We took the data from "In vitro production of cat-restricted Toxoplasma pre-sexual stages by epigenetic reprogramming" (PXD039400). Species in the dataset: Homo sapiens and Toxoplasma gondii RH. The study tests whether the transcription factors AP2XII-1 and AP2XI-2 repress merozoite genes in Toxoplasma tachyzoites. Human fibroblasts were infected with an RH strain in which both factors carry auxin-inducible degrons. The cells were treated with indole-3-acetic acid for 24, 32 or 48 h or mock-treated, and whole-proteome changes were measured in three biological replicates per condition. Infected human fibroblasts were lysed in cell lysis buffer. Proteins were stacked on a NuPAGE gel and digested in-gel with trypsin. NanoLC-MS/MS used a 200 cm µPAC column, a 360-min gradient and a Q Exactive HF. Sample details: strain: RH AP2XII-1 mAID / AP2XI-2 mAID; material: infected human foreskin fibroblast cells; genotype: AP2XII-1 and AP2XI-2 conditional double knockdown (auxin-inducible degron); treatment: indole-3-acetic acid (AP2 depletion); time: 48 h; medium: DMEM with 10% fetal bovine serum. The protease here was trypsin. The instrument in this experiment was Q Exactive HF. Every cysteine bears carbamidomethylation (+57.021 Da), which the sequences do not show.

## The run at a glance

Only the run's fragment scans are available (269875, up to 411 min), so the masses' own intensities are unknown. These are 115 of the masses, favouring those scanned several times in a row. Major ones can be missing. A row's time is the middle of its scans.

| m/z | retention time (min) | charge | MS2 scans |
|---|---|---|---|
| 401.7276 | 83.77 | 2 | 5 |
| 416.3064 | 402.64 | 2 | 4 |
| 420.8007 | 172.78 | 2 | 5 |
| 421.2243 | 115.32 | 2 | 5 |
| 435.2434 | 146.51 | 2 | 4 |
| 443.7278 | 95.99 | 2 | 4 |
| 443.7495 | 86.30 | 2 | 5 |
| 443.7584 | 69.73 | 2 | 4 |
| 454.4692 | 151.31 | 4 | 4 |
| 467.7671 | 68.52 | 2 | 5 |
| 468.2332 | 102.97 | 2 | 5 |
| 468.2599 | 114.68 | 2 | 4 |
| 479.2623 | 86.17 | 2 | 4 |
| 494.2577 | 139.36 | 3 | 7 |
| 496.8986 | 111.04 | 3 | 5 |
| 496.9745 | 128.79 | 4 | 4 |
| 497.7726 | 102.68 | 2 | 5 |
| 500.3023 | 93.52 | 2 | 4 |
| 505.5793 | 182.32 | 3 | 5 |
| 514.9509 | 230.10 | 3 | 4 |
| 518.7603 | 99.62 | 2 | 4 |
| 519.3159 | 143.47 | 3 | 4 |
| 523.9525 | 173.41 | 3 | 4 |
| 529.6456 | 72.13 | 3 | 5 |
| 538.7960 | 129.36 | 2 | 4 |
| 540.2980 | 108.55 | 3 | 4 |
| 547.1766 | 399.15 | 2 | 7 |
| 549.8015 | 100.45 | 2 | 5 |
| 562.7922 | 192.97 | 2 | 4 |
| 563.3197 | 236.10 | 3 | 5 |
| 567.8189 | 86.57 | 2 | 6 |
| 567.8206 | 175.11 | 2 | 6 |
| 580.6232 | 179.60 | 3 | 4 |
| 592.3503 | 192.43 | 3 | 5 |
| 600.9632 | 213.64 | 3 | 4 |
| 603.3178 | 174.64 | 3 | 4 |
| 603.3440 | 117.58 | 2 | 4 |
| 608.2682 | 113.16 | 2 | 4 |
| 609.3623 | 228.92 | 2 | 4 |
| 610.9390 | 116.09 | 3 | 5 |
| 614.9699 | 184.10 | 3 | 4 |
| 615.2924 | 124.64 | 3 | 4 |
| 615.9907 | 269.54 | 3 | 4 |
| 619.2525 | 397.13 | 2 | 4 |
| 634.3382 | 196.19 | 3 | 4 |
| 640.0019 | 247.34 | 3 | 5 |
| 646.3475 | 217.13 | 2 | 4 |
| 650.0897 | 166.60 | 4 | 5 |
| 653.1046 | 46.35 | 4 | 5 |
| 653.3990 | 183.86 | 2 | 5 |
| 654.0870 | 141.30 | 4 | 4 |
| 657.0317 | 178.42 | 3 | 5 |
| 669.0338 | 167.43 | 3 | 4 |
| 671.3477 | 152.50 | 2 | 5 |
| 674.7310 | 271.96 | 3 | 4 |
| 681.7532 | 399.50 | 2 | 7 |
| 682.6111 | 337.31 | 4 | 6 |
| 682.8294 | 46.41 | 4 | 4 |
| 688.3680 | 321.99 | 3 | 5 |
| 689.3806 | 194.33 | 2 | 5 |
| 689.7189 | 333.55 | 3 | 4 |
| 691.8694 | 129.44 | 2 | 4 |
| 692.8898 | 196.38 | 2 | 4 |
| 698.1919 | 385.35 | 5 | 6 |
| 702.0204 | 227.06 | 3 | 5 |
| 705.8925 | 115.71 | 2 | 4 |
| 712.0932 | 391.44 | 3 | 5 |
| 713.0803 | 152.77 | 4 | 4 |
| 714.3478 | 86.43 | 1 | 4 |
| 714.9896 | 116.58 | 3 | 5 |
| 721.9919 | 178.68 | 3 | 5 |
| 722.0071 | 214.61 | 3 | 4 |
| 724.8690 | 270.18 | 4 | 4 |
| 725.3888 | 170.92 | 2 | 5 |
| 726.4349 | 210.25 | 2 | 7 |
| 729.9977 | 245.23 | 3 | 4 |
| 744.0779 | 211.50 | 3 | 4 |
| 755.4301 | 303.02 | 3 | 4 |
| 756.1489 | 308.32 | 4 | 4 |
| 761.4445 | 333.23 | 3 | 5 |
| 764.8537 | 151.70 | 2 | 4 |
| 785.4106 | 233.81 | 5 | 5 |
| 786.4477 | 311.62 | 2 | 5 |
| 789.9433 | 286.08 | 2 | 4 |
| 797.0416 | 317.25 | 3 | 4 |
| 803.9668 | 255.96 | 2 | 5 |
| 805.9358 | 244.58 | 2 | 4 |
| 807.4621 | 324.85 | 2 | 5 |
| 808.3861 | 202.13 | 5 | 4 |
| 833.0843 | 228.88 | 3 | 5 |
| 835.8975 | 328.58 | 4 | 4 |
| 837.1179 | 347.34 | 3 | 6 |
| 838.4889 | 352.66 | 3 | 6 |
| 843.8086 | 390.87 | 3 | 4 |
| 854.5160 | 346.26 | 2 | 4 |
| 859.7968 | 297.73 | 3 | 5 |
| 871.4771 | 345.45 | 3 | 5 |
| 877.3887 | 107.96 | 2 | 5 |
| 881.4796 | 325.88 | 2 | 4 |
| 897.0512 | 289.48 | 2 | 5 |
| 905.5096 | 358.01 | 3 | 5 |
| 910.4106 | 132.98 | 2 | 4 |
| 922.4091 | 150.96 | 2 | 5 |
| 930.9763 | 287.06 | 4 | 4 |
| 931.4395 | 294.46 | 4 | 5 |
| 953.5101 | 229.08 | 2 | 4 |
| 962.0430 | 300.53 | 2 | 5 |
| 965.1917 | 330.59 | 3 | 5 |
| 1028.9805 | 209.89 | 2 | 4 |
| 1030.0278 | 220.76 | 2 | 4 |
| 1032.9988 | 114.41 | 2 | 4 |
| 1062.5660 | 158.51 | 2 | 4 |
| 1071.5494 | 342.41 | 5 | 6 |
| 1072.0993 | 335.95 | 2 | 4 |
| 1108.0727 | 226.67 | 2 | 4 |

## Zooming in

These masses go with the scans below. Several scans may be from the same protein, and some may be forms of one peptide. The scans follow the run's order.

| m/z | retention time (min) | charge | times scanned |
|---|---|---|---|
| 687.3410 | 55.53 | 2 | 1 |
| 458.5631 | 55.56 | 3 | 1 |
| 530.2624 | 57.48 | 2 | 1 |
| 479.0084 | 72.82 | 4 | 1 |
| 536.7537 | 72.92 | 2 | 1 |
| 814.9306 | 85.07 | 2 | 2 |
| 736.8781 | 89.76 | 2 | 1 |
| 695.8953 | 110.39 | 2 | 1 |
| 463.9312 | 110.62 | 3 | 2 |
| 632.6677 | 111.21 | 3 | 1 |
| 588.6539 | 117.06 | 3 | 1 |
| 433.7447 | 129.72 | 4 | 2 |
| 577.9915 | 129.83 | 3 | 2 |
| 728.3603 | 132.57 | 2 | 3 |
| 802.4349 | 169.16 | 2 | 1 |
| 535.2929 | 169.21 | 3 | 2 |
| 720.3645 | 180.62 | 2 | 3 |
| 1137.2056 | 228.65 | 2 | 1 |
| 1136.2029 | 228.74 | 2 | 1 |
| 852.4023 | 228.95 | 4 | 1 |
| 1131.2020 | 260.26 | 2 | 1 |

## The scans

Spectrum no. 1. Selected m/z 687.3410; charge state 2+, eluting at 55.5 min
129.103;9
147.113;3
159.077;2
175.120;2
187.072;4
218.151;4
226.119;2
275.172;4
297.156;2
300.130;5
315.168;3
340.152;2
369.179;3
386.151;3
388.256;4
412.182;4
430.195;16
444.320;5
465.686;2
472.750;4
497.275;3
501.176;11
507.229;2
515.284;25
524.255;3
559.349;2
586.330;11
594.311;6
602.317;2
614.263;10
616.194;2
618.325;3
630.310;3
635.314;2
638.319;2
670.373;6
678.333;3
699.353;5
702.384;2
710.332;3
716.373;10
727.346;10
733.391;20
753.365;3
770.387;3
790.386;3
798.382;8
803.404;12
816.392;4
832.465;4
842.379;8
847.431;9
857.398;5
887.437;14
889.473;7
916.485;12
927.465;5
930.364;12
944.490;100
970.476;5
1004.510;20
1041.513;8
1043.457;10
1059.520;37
Assignments:
  147.11 y1 +K
  218.15 y2 +A
  444.32 y4 +LL
  559.35 y5 +D
  847.43 y7 +CQ
  944.49 y8 +P
  472.75 y8²⁺
  1059.52 y9 +D
  594.31 y10²⁺ +K
  187.07 b2 +DA
  315.17 b3 +K
  430.20 b4 +D
  930.36 b8
  465.69 b8²⁺
  1043.46 b9 +L
  129.10 y1-H2O
  670.37 y6-NH3
  927.47 y8-NH3
  1041.51 y9-H2O
  297.16 b3-H2O
  412.18 b4-H2O
  159.08 a2
  678.33 precursor-H2O²⁺
  386.15 internal-PCQ
  501.18 internal-DPCQ
  614.26 internal-PCQDL
  727.35 internal-PCQDLL
Possible identities:
1) DAKDPCQDLLAK: 99%

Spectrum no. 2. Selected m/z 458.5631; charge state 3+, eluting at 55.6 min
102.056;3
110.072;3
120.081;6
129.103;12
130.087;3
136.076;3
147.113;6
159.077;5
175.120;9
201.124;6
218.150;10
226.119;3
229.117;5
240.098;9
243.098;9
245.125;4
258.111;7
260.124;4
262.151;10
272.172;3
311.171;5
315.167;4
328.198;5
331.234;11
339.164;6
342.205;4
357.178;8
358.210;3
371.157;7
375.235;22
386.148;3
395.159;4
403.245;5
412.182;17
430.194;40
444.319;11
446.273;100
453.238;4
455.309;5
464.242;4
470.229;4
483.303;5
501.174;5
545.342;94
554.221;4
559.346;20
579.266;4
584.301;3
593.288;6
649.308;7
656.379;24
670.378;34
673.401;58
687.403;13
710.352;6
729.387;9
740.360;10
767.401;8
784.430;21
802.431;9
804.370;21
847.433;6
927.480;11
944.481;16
The same neutral mass as scan 1, at another charge and at about the same time. Shared peaks include scan 1's b3, b4, y1, y2, y4, y5, y7 and y8.
Assignments:
  147.11 y1 +K
  218.15 y2 +A
  331.23 y3 +L
  444.32 y4 +L
  559.35 y5 +D
  687.40 y6 +Q
  847.43 y7 +C
  944.48 y8 +P
  315.17 b3 +DAK
  430.19 b4 +D
  129.10 y1-H2O
  130.09 y1-NH3
  201.12 y2-NH3
  670.38 y6-NH3
  412.18 b4-H2O
  159.08 a2
  342.21 internal-DLL
  357.18 internal-QDL
  386.15 internal-PCQ
  501.17 internal-DPCQ
Possible identities:
1) DAKDPCQDLLAK: 99%

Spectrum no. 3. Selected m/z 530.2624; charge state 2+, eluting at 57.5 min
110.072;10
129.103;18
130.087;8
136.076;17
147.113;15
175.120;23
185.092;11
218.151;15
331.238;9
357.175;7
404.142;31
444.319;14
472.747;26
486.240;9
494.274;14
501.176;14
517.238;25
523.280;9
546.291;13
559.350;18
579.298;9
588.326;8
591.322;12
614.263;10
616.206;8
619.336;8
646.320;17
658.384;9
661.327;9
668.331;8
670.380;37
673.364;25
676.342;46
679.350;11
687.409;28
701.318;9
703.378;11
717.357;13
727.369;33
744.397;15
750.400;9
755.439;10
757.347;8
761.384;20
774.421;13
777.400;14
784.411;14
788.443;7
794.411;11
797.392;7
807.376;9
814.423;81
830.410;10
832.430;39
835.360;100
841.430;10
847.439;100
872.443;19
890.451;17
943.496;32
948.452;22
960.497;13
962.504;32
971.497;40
Against scan 1, the neutral mass is about 314.16 Da lighter. The peaks in common include that scan's y1, y2, y4, y5, y7 and y8²⁺. Shifted by that mass: scan 1's b8 to 616.21 (b5 here).
Assignments:
  147.11 y1 +K
  218.15 y2 +A
  331.24 y3 +L
  444.32 y4 +L
  559.35 y5 +D
  687.41 y6 +Q
  847.44 y7 +C
  472.75 y8²⁺ +P
  501.18 b4
  616.21 b5 +D
  129.10 y1-H2O
  130.09 y1-NH3
  670.38 y6-NH3
  830.41 y7-NH3
  185.09 a2
  614.26 internal-PCQDL
Possible identities:
1) DPCQDLLAK: 99%

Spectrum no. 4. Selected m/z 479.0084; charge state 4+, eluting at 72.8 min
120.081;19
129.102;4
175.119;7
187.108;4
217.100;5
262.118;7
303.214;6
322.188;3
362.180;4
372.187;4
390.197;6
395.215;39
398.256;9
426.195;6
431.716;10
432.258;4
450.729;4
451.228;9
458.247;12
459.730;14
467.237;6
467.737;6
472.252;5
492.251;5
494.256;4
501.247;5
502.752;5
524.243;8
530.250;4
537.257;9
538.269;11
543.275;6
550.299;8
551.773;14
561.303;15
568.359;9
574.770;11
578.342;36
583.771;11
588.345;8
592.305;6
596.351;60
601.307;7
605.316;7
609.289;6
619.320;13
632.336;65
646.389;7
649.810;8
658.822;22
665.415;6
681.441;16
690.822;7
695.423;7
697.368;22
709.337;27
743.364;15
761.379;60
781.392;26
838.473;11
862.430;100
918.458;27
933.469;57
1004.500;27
Assignments:
  175.12 y1 +R
  303.21 y2 +K
  432.26 y3 +E
  561.30 y4 +E
  632.34 y5 +A
  761.38 y6 +E
  862.43 y7 +T
  431.72 y7²⁺
  933.47 y8 +A
  467.24 y8²⁺
  1004.50 y9 +A
  502.75 y9²⁺
  538.27 y10²⁺ +A
  398.26 b3 +QRL
  596.35 b5 +PT
  838.47 b7 +IE
  743.36 y6-H2O
  372.19 y6-H2O²⁺
  578.34 b5-H2O
  568.36 a5
  467.74 y8²⁺+i
Possible identities:
1) QRLPTIEAAATEAEEKR: 98%

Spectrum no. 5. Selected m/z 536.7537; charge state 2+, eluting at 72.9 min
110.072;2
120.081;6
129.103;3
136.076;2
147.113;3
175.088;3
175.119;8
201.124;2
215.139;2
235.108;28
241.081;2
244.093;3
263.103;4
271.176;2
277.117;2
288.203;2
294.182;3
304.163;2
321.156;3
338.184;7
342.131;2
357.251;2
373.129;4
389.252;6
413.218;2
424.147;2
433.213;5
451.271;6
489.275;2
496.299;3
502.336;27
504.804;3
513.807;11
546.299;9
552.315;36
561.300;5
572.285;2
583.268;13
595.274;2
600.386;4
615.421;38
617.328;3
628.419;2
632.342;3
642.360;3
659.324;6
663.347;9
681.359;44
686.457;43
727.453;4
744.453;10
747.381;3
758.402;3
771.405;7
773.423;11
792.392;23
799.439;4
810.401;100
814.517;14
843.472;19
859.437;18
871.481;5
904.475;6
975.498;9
Assignments:
  175.12 y1 +R
  338.18 y2 +Y
  451.27 y3 +L
  552.32 y4 +T
  681.36 y5 +E
  810.40 y6 +E
  263.10 b2 +DF
  321.16 y2-NH3
  663.35 y5-H2O
  792.39 y6-H2O
  235.11 a2
  215.14 internal-TL
  277.12 internal-FE
  120.08 imm F
  136.08 imm Y
Possible identities:
1) DFEETLYR: 99%
Probably co-isolated: GSDQAIITLR (2+), giving y2 288.20, y3 389.25, y4 502.34, y5 615.42, y6 686.46, y7 814.52

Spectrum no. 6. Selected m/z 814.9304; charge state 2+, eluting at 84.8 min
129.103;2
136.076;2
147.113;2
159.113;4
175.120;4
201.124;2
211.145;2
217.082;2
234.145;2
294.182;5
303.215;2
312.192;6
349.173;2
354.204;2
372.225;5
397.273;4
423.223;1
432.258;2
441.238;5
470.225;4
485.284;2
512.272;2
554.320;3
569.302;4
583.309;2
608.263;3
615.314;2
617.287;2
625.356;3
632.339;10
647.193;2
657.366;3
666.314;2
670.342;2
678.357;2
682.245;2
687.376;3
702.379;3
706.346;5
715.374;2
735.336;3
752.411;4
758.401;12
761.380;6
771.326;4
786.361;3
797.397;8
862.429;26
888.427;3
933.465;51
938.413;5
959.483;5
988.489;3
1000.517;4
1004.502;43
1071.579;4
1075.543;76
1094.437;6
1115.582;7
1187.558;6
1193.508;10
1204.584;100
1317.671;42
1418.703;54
Against scan 4, this peptide measures about 284.16 Da lighter. Recurring here: scan 4's y1, y2, y3, y5, y6, y7, y8 and y9. Moved by the same mass: scan 4's b5 to 312.19 (b3 here), b7 to 554.32 (b5 here).
Assignments:
  175.12 y1 +R
  303.22 y2 +K
  432.26 y3 +E
  632.34 y5 +AE
  761.38 y6 +E
  862.43 y7 +T
  933.47 y8 +A
  1004.50 y9 +A
  1075.54 y10 +A
  1204.58 y11 +E
  1317.67 y12 +I
  1418.70 y13 +T
  211.15 b2 +LP
  312.19 b3 +T
  554.32 b5 +IE
  625.36 b6 +A
  615.31 y5-NH3
  1187.56 y11-NH3
  294.18 b3-H2O
  441.24 internal-PTIE
  512.27 internal-PTIEA
  583.31 internal-PTIEAA
Possible identities:
1) LPTIEAAATEAEEKR: 99%

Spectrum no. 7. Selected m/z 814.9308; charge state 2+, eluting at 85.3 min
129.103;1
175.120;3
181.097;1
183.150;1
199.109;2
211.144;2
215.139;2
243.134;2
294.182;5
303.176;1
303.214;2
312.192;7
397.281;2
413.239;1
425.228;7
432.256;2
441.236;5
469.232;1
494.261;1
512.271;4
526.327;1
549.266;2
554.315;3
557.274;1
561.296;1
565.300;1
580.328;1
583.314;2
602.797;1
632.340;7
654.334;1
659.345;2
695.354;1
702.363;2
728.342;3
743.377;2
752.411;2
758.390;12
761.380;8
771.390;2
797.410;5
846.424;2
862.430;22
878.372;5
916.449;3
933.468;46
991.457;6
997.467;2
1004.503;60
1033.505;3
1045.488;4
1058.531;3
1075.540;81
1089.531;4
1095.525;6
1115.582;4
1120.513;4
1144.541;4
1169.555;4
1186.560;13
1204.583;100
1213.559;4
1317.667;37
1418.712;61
The same precursor as scan 6. Recurring here: that scan's y6, y7, y8, y9, y10, y11, y12 and y13.
Assignments:
  175.12 y1 +R
  303.21 y2 +K
  432.26 y3 +E
  561.30 y4 +E
  632.34 y5 +A
  761.38 y6 +E
  862.43 y7 +T
  933.47 y8 +A
  1004.50 y9 +A
  1075.54 y10 +A
  1204.58 y11 +E
  602.80 y11²⁺
  1317.67 y12 +I
  659.35 y12²⁺
  1418.71 y13 +T
  758.39 y14²⁺ +P
  211.14 b2 +LP
  312.19 b3 +T
  554.32 b5 +IE
  743.38 y6-H2O
  916.45 y8-NH3
  1186.56 y11-H2O
  294.18 b3-H2O
  183.15 a2
  526.33 a5
  181.10 internal-PT-H2O
  199.11 internal-PT
  215.14 internal-TI
  243.13 internal-IE
  441.24 internal-PTIE
  512.27 internal-PTIEA
  583.31 internal-PTIEAA
Possible identities:
1) LPTIEAAATEAEEKR: 99%

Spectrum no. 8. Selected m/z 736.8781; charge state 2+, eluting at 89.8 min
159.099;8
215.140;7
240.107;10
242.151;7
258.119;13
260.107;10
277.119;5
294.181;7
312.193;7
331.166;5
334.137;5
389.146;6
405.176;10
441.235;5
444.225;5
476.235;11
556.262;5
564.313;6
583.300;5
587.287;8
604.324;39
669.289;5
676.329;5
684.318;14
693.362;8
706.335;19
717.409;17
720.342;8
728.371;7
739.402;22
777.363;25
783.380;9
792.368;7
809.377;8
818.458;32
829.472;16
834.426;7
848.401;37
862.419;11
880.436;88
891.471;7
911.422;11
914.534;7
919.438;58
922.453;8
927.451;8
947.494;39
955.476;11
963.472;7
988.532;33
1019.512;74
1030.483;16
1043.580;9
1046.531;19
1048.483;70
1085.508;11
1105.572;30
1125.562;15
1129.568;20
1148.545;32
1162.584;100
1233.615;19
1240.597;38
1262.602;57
Relative to scan 6, the neutral mass is about 156.10 Da lighter. The peaks in common include that scan's b3. Moved by the same mass: scan 6's y5 to 476.24 (y4 here), y8 to 777.36 (y7 here), y9 to 848.40 (y8 here), y10 to 919.44 (y9 here), y11 to 1048.48 (y10 here).
Assignments:
  476.24 y4
  777.36 y7 +ATE
  848.40 y8 +A
  919.44 y9 +A
  1048.48 y10 +E
  1262.60 y12 +TI
  312.19 b3 +LPT
  294.18 b3-H2O
  728.37 precursor-NH3²⁺
  441.24 internal-PTIE
Possible identities:
1) LPTIEAAATEAEEK: 99%

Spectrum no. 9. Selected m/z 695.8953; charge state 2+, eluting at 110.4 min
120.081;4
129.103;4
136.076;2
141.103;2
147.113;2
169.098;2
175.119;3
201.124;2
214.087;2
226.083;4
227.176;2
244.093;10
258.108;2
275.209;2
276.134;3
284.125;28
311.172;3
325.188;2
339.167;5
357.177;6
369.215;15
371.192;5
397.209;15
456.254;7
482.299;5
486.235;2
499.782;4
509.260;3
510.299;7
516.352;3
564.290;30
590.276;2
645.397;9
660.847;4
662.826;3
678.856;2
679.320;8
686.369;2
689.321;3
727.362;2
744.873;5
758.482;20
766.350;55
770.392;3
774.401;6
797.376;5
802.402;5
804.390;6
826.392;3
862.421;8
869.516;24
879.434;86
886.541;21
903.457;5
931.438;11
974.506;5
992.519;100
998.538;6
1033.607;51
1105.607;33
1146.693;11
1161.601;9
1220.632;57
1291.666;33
Assignments:
  147.11 y1 +K
  275.21 y2 +K
  516.35 y4 +QL
  645.40 y5 +E
  758.48 y6 +L
  886.54 y7 +Q
  1033.61 y8 +F
  1146.69 y9 +L
  244.09 b2 +EN
  357.18 b3 +L
  129.10 y1-H2O
  869.52 y7-NH3
  226.08 b2-H2O
  339.17 b3-H2O
  486.24 b4-H2O
  371.19 internal-QLE
  120.08 imm F
Possible identities:
1) ENLFQLEQLKK at M+1: 99%

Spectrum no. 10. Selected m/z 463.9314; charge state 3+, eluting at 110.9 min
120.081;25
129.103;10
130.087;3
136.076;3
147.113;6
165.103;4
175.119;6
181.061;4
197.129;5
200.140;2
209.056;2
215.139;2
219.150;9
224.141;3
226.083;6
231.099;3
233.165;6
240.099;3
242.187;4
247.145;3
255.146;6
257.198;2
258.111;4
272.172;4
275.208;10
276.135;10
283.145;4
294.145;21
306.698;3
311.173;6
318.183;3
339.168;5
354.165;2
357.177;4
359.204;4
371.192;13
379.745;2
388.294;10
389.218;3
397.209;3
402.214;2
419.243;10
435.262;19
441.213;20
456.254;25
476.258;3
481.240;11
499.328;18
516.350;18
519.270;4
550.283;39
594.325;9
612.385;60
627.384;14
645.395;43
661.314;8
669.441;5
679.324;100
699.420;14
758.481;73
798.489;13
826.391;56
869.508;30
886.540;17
Assignments:
  147.11 y1 +K
  275.21 y2 +K
  388.29 y3 +L
  516.35 y4 +Q
  645.40 y5 +E
  758.48 y6 +L
  379.75 y6²⁺
  886.54 y7 +Q
  357.18 b3 +ENL
  129.10 y1-H2O
  130.09 y1-NH3
  257.20 y2-H2O
  499.33 y4-NH3
  627.38 y5-H2O
  869.51 y7-NH3
  435.26 y7-NH3²⁺
  226.08 b2-H2O
  339.17 b3-H2O
  371.19 internal-QLE
  389.22 internal-LFQ
  120.08 imm F
Possible identities:
1) ENLFQLEQLKK: 99%

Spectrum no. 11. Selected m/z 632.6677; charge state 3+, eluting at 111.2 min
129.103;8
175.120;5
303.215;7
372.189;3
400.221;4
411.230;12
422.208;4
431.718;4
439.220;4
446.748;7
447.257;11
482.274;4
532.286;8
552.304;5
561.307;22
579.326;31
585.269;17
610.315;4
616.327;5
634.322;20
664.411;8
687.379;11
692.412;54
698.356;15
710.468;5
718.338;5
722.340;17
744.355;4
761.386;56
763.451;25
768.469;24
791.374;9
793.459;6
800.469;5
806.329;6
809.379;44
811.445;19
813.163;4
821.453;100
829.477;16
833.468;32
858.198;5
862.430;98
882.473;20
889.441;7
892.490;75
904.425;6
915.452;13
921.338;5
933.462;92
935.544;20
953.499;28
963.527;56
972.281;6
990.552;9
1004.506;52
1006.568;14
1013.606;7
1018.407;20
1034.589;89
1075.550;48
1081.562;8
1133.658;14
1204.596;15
Against scan 4, this peptide measures about 17.02 Da lighter. Shared peaks include that scan's y1, y2, y4, y6, y7, y7²⁺, y8 and y9. Shifted by that mass: that scan's b5 to 579.33, b7 to 821.45.
Assignments:
  175.12 y1 +R
  303.22 y2 +K
  561.31 y4 +EE
  761.39 y6 +EA
  862.43 y7 +T
  431.72 y7²⁺
  933.46 y8 +A
  1004.51 y9 +A
  1075.55 y10 +A
  1204.60 y11 +E
  579.33 b5
  692.41 b6 +I
  821.45 b7 +E
  411.23 b7²⁺
  892.49 b8 +A
  446.75 b8²⁺
  963.53 b9 +A
  744.36 y6-NH3
  372.19 y6-H2O²⁺
  915.45 y8-H2O
  664.41 a6
  793.46 a7
Possible identities:
1) (pyro)-QRLPTIEAAATEAEEKR: 99%
Probably co-isolated: LAQAALLYMGSK (2+), giving y4 422.21, y5 585.27, y6 698.36, y7 811.45, y8 882.47

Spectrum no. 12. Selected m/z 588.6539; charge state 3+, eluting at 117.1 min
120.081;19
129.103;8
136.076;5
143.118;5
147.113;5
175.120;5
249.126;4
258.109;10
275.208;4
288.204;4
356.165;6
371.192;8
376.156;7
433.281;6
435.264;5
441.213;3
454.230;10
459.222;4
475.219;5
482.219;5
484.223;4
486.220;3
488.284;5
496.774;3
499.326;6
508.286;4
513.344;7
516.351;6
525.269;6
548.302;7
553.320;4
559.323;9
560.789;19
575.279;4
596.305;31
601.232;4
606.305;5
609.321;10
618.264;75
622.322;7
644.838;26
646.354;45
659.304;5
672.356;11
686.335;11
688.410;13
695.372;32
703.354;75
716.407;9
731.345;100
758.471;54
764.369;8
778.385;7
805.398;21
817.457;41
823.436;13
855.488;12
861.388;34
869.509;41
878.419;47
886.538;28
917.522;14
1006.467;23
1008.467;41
Against scan 10, the neutral mass is about 374.17 Da heavier. Shared peaks include that scan's y1, y2, y4, y6 and y7. Shifted by that mass: scan 10's b3 to 731.35 (b5 here).
Assignments:
  147.11 y1 +K
  275.21 y2 +K
  516.35 y4 +QL
  758.47 y6 +LE
  886.54 y7 +Q
  618.26 b4
  731.35 b5 +L
  878.42 b6 +F
  1006.47 b7 +Q
  129.10 y1-H2O
  499.33 y4-NH3
  869.51 y7-NH3
  435.26 y7-NH3²⁺
  601.23 b4-NH3
  861.39 b6-NH3
  703.35 a5
  258.11 internal-EQ
  371.19 internal-QLE
  120.08 imm F
Possible identities:
1) W(diox)RENLFQLEQLKK: 85%
2) something unlisted: 15%

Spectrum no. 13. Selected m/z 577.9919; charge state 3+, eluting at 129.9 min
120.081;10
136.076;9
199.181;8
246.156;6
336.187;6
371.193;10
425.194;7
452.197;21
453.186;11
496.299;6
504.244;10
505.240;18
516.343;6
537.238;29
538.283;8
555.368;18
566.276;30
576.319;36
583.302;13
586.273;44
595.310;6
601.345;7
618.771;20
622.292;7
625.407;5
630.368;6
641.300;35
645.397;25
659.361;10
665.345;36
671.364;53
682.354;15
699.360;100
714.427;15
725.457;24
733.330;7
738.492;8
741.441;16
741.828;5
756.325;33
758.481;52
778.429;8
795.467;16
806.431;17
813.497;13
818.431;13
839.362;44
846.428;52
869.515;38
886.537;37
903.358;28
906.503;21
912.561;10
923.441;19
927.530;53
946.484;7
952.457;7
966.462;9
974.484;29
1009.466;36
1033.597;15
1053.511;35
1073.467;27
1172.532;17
Against scan 12, this peptide measures about 31.99 Da lighter. Recurring here: that scan's y4, y6 and y7. Shifted by that mass: scan 12's b4 to 586.27, b5 to 699.36, b6 to 846.43, b7 to 974.48.
Assignments:
  516.34 y4
  645.40 y5 +E
  758.48 y6 +L
  886.54 y7 +Q
  1033.60 y8 +F
  586.27 b4
  699.36 b5 +L
  846.43 b6 +F
  974.48 b7 +Q
  741.44 y6-NH3
  869.52 y7-NH3
  671.36 a5
  818.43 a6
  371.19 internal-QLE
  120.08 imm F
Possible identities:
1) WRENLFQLEQLKK: 99%
Probably co-isolated: QFGHLVLTTAYGIM(ox)DHEEAR (4+), giving y2 246.16, y4 504.24, b5 583.30, y5 641.30, y6 756.33, y7 903.36, y9 1073.47

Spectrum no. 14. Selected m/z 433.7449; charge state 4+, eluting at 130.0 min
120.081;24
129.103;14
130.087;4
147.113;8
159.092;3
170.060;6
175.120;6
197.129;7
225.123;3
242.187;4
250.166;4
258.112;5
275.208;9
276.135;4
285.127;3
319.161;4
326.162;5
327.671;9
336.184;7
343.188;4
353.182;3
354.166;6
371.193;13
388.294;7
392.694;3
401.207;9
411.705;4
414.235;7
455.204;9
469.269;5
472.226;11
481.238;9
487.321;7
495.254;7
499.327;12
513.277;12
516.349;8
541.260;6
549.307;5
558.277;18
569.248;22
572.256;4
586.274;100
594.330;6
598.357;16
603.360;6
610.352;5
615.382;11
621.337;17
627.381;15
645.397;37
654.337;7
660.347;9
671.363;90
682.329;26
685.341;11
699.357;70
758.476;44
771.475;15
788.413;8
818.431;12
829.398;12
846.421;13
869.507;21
Same neutral mass as scan 13, in a different charge state and at about the same time. Recurring here: scan 13's b4, b5, b6, y4, y5 and y6.
Assignments:
  147.11 y1 +K
  275.21 y2 +K
  388.29 y3 +L
  516.35 y4 +Q
  645.40 y5 +E
  758.48 y6 +L
  343.19 b2 +WR
  472.23 b3 +E
  586.27 b4 +N
  699.36 b5 +L
  846.42 b6 +F
  129.10 y1-H2O
  130.09 y1-NH3
  499.33 y4-NH3
  250.17 y4-NH3²⁺
  627.38 y5-H2O
  869.51 y7-NH3
  326.16 b2-NH3
  455.20 b3-NH3
  569.25 b4-NH3
  285.13 b4-NH3²⁺
  682.33 b5-NH3
  829.40 b6-NH3
  558.28 a4
  671.36 a5
  818.43 a6
  242.19 internal-LK
  276.14 internal-FQ
  353.18 internal-QLE-H2O
  371.19 internal-QLE
  513.28 internal-RENL
  120.08 imm F
  159.09 imm W
Possible identities:
1) WRENLFQLEQLKK: 99%
Probably co-isolated: GKDLIGVQNLLK (3+), giving b4 414.24, y4 487.32, y5 615.38, y7 771.48

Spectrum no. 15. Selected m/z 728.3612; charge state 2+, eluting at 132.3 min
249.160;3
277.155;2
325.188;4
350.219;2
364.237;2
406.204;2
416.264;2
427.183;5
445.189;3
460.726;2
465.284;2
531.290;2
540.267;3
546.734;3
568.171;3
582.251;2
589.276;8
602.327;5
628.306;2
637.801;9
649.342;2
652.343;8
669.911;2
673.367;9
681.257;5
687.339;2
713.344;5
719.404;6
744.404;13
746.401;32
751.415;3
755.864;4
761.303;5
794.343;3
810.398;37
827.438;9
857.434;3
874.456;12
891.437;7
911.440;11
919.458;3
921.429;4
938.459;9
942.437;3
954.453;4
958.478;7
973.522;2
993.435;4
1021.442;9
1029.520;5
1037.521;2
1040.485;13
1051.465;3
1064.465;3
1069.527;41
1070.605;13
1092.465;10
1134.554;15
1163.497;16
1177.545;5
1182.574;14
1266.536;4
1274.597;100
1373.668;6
Assignments:
  713.34 y5
  810.40 y6 +P
  938.46 y7 +Q
  1037.52 y8 +V
  1134.55 b10
  649.34 y5-CH4SO
  746.40 y6-CH4SO
  874.46 y7-CH4SO
  921.43 y7-NH3
  973.52 y8-CH4SO
  628.31 b6-H2O
Possible identities:
1) GYTPVQPPFFM(ox)R: 90%

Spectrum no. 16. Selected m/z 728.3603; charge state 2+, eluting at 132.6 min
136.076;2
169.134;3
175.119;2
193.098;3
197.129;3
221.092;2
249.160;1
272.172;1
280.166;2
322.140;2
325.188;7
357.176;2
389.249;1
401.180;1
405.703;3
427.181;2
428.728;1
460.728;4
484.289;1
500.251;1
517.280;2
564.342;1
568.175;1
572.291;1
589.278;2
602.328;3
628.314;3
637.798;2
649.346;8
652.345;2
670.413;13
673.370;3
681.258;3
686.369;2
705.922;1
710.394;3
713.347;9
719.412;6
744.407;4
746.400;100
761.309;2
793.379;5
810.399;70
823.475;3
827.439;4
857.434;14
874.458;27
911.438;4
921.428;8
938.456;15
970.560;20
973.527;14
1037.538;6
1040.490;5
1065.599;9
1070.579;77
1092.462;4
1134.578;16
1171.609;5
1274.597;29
Same precursor as scan 15 and at about the same time. Recurring here: that scan's y5, y6 and y7.
Assignments:
  175.12 y1 +R
  713.35 y5
  810.40 y6 +P
  405.70 y6²⁺
  938.46 y7 +Q
  221.09 b2 +GY
  322.14 b3 +T
  649.35 y5-CH4SO
  746.40 y6-CH4SO
  793.38 y6-NH3
  874.46 y7-CH4SO
  921.43 y7-NH3
  973.53 y8-CH4SO
  1070.58 y9-CH4SO
  401.18 b4-H2O
  500.25 b5-H2O
  628.31 b6-H2O
  193.10 a2
  325.19 internal-PVQ
  136.08 imm Y
Possible identities:
1) GYTPVQPPFFM(ox)R: 99%

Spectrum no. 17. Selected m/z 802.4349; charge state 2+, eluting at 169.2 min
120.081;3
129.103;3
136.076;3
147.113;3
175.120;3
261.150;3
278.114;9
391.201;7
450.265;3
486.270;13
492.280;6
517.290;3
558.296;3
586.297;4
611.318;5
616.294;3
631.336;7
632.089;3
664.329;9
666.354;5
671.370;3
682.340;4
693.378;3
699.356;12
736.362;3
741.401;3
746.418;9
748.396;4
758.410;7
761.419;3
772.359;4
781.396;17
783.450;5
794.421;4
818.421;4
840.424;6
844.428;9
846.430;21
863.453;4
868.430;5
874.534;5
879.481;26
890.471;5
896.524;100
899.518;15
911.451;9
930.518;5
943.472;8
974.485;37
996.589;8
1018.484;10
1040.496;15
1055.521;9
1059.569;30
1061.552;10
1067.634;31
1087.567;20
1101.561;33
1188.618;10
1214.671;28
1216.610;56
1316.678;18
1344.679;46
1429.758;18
Relative to scan 14, this peptide measures about 128.10 Da lighter. Shared peaks include that scan's b5, b6 and y1. Shifted by that mass: that scan's y5 to 517.29 (y4 here).
Assignments:
  147.11 y1 +K
  517.29 y4 +EQL
  631.34 y10²⁺
  699.36 b5
  846.43 b6 +F
  974.49 b7 +Q
  1087.57 b8 +L
  1216.61 b9 +E
  1344.68 b10 +Q
  129.10 y1-H2O
  741.40 y6-NH3
  682.34 b5-NH3
  664.33 b10-NH3²⁺
  1059.57 a8
  1188.62 a9
  1316.68 a10
  120.08 imm F
Possible identities:
1) WRENLFQLEQLK: 99%

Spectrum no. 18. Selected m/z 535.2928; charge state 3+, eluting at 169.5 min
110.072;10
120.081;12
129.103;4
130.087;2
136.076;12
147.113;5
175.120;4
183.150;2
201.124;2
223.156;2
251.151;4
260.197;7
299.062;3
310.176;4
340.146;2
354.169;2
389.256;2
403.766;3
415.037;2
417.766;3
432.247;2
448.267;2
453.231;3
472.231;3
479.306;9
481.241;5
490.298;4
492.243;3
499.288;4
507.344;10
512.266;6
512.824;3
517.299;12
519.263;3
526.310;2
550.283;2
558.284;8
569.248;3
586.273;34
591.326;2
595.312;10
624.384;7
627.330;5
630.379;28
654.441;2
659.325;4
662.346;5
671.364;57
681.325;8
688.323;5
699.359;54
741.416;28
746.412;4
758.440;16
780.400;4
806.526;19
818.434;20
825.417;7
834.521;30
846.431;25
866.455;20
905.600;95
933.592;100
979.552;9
Same neutral mass as scan 17, in a different charge state and at about the same time. The peaks in common include scan 17's b5, b6, y1 and y4.
Assignments:
  147.11 y1 +K
  260.20 y2 +L
  517.30 y4 +EQ
  630.38 y5 +L
  758.44 y6 +Q
  472.23 b3 +WRE
  586.27 b4 +N
  699.36 b5 +L
  846.43 b6 +F
  129.10 y1-H2O
  130.09 y1-NH3
  499.29 y4-H2O
  741.42 y6-NH3
  569.25 b4-NH3
  671.36 a5
  818.43 a6
  120.08 imm F
Possible identities:
1) WRENLFQLEQLK: 99%

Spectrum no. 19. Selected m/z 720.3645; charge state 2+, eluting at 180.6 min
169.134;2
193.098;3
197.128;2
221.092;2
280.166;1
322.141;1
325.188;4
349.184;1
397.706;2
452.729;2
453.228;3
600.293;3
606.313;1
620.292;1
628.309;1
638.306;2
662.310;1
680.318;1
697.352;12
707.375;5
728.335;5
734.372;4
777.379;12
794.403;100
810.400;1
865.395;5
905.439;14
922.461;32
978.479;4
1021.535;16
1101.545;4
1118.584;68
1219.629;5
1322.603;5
Compared with scan 16, the neutral mass is about 15.99 Da lighter. Shared peaks include scan 16's b2 and b3. Shifted by that mass, divided by the ion's charge: that scan's y5 to 697.35, y6 to 794.40, y6²⁺ to 397.71, y7 to 922.46.
Assignments:
  453.23 y3 +FMR
  600.29 y4 +F
  697.35 y5 +P
  794.40 y6 +P
  397.71 y6²⁺
  922.46 y7 +Q
  1021.54 y8 +V
  1118.58 y9 +P
  1219.63 y10 +T
  221.09 b2 +GY
  322.14 b3 +T
  680.32 y5-NH3
  777.38 y6-NH3
  905.44 y7-NH3
  628.31 b6-H2O
  193.10 a2
  169.13 internal-PV-CO
  197.13 internal-PV
  325.19 internal-PVQ
  620.29 internal-PPFFM
Possible identities:
1) GYTPVQPPFFMR: 99%

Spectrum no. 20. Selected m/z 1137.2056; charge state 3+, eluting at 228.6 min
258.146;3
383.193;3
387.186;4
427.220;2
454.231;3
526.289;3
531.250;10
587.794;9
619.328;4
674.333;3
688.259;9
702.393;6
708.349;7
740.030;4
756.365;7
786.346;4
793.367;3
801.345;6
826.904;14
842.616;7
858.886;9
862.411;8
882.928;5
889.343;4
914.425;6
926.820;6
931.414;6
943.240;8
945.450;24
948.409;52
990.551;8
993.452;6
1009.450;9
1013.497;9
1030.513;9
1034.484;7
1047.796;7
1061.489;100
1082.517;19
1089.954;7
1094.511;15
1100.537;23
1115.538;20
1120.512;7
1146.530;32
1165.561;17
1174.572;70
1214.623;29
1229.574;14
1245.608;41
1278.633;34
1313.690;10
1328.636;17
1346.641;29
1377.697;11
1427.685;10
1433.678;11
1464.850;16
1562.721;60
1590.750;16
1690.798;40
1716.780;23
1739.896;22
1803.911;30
Assignments:
  619.33 y5
  862.41 y7 +NE
  1009.45 y8 +M(ox)
  1146.53 y9 +H
  1716.78 y14
  858.89 y14²⁺
  688.26 b6
  801.35 b7 +L
  948.41 b8 +F
  1061.49 b9 +L
  531.25 b9²⁺
  1174.57 b10 +I
  587.79 b10²⁺
  1245.61 b11 +A
  1346.64 b12 +T
  1433.68 b13 +S
  1562.72 b14 +E
  1690.80 b15 +Q
  258.15 y2-H2O
  387.19 y3-H2O
  945.45 y8-CH4SO
  1082.52 y9-CH4SO
  826.90 y14-CH4SO²⁺
  914.43 y15-NH3²⁺
  1328.64 b12-H2O
  708.35 b13-H2O²⁺
Possible identities:
1) DADRDDLFLIATSEQPLCSLHM(ox)NETLEEK at M+3: 98%

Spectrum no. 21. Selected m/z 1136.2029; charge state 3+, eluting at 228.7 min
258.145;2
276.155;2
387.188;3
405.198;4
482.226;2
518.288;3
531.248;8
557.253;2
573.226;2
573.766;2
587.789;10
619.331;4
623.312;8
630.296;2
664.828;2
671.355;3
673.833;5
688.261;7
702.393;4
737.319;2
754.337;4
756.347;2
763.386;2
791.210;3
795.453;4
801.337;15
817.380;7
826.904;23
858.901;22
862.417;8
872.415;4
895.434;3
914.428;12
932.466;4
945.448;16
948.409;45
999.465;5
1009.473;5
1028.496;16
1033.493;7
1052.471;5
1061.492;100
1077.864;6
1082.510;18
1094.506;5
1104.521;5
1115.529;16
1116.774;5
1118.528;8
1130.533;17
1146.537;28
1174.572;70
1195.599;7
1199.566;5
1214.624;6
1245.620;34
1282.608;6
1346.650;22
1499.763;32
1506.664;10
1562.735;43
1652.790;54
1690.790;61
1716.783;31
Assignments:
  276.16 y2 +EK
  405.20 y3 +E
  518.29 y4 +L
  619.33 y5 +T
  862.42 y7 +NE
  573.77 y9²⁺ +HM(ox)
  630.30 y10²⁺ +L
  1506.66 y12 +CS
  1716.78 y14 +PL
  858.90 y14²⁺
  573.23 b5
  688.26 b6 +D
  801.34 b7 +L
  948.41 b8 +F
  1061.49 b9 +L
  531.25 b9²⁺
  1174.57 b10 +I
  587.79 b10²⁺
  1245.62 b11 +A
  623.31 b11²⁺
  1346.65 b12 +T
  673.83 b12²⁺
  1562.74 b14 +SE
  1690.79 b15 +Q
  1199.57 b21²⁺
  258.15 y2-H2O
  387.19 y3-H2O
  945.45 y8-CH4SO
  1082.51 y9-CH4SO
  1195.60 y10-CH4SO
  1652.79 y14-CH4SO
  826.90 y14-CH4SO²⁺
  914.43 y15-NH3²⁺
  664.83 b12-H2O²⁺
  1033.49 a9
  1130.53 precursor-NH3³⁺
Possible identities:
1) DADRDDLFLIATSEQPLCSLHM(ox)NETLEEK: 99%

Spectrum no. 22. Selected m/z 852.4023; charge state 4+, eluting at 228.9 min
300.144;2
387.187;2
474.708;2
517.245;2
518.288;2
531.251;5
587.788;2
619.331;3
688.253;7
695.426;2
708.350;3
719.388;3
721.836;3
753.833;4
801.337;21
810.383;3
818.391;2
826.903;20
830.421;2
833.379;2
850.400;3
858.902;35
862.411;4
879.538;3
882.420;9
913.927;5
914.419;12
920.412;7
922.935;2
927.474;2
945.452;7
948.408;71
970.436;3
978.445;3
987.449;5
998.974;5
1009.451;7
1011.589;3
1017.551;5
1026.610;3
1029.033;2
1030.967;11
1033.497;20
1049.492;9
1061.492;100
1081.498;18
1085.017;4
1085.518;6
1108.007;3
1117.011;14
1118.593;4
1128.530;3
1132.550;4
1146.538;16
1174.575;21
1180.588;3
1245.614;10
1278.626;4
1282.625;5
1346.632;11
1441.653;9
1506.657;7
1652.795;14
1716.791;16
The same neutral mass as scan 21, in a different charge state and at about the same time. Shared peaks include that scan's b10²⁺, b11, y4, y5, y7, y12, y14 and y14²⁺.
Assignments:
  518.29 y4
  619.33 y5 +T
  862.41 y7 +NE
  1009.45 y8 +M(ox)
  1346.63 y11 +SLH
  1506.66 y12 +C
  753.83 y12²⁺
  810.38 y13²⁺ +L
  1716.79 y14 +P
  858.90 y14²⁺
  922.94 y15²⁺ +Q
  987.45 y16²⁺ +E
  1081.50 y18²⁺ +TS
  1117.01 y19²⁺ +A
  945.45 y24³⁺
  688.25 b6
  801.34 b7 +L
  948.41 b8 +F
  474.71 b8²⁺
  1061.49 b9 +L
  531.25 b9²⁺
  1174.58 b10 +I
  587.79 b10²⁺
  1245.61 b11 +A
  387.19 y3-H2O
  1282.63 y11-CH4SO
  721.84 y12-CH4SO²⁺
  1652.80 y14-CH4SO
  826.90 y14-CH4SO²⁺
  913.93 y15-H2O²⁺
  914.42 y15-NH3²⁺
  978.45 y16-H2O²⁺
  1049.49 y18-CH4SO²⁺
  1085.02 y19-CH4SO²⁺
  1108.01 y19-H2O²⁺
  708.35 b13-H2O²⁺
  920.41 a8
  1033.50 a9
  1085.52 y19-CH4SO²⁺+i
Possible identities:
1) DADRDDLFLIATSEQPLCSLHM(ox)NETLEEK: 99%

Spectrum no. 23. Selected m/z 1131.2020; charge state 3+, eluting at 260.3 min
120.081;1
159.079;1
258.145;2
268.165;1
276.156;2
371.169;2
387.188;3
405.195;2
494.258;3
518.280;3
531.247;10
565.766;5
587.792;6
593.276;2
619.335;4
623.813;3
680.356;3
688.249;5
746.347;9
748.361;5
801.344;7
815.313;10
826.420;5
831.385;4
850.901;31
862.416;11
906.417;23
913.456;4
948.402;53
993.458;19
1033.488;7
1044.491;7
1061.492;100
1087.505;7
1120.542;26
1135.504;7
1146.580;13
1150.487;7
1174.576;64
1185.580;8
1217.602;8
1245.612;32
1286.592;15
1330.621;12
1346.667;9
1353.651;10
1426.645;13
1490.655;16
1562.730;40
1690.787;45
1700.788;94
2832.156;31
Assignments:
  276.16 y2 +EK
  405.20 y3 +E
  518.28 y4 +L
  619.34 y5 +T
  748.36 y6 +E
  862.42 y7 +N
  993.46 y8 +M
  565.77 y9²⁺ +H
  1330.62 y11 +SL
  1490.66 y12 +C
  1700.79 y14 +PL
  850.90 y14²⁺
  688.25 b6
  801.34 b7 +L
  948.40 b8 +F
  1061.49 b9 +L
  531.25 b9²⁺
  1174.58 b10 +I
  587.79 b10²⁺
  1245.61 b11 +A
  1346.67 b12 +T
  1562.73 b14 +SE
  1690.79 b15 +Q
  258.15 y2-H2O
  387.19 y3-H2O
  906.42 y15-NH3²⁺
  159.08 a2
  1033.49 a9
  1146.58 a10
  120.08 imm F
Possible identities:
1) DADRDDLFLIATSEQPLCSLHMNETLEEK at M+1: 99%

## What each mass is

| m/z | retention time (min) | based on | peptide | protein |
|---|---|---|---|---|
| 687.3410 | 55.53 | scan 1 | DAKDPCQDLLAK | serine--tRNA ligase (B6KHT7) |
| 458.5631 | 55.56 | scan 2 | DAKDPCQDLLAK | serine--tRNA ligase (B6KHT7) |
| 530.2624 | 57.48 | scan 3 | DPCQDLLAK | serine--tRNA ligase (B6KHT7) |
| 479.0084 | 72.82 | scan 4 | QRLPTIEAAATEAEEKR | serine--tRNA ligase (B6KHT7) |
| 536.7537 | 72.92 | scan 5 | DFEETLYR | serine--tRNA ligase (B6KHT7) |
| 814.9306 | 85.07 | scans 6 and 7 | LPTIEAAATEAEEKR | serine--tRNA ligase (B6KHT7) |
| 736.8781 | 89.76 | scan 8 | LPTIEAAATEAEEK | serine--tRNA ligase (B6KHT7) |
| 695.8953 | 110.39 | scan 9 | ENLFQLEQLKK at M+1 | serine--tRNA ligase (B6KHT7) |
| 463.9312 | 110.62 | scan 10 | ENLFQLEQLKK | serine--tRNA ligase (B6KHT7) |
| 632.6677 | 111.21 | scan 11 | (pyro)-QRLPTIEAAATEAEEKR | serine--tRNA ligase (B6KHT7) |
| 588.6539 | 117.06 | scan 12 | W(diox)RENLFQLEQLKK | serine--tRNA ligase (B6KHT7) |
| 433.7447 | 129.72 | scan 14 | WRENLFQLEQLKK | serine--tRNA ligase (B6KHT7) |
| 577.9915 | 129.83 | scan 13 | WRENLFQLEQLKK | serine--tRNA ligase (B6KHT7) |
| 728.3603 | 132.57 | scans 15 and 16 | GYTPVQPPFFM(ox)R | serine--tRNA ligase (B6KHT7) |
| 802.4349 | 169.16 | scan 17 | WRENLFQLEQLK | serine--tRNA ligase (B6KHT7) |
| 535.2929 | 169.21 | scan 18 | WRENLFQLEQLK | serine--tRNA ligase (B6KHT7) |
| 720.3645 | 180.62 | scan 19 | GYTPVQPPFFMR | serine--tRNA ligase (B6KHT7) |
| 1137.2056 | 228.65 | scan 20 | DADRDDLFLIATSEQPLCSLHM(ox)NETLEEK at M+3 | serine--tRNA ligase (B6KHT7) |
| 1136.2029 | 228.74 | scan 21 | DADRDDLFLIATSEQPLCSLHM(ox)NETLEEK | serine--tRNA ligase (B6KHT7) |
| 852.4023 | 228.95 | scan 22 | DADRDDLFLIATSEQPLCSLHM(ox)NETLEEK | serine--tRNA ligase (B6KHT7) |
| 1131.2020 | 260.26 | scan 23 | DADRDDLFLIATSEQPLCSLHMNETLEEK at M+1 | serine--tRNA ligase (B6KHT7) |

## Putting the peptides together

- Scans 1, 2, 3, 4, 5, 6, 7, 8, 9, 10, 11, 12, 13, 14, 15, 16, 17, 18, 19, 20, 21, 22 and 23: 11 peptides of serine--tRNA ligase (BN1205_000670, B6KHT7, Toxoplasma gondii). These scans cover residues 43-55, 71-82, 88-104, 201-212, 224-231 and 258-286 of its 482 residues.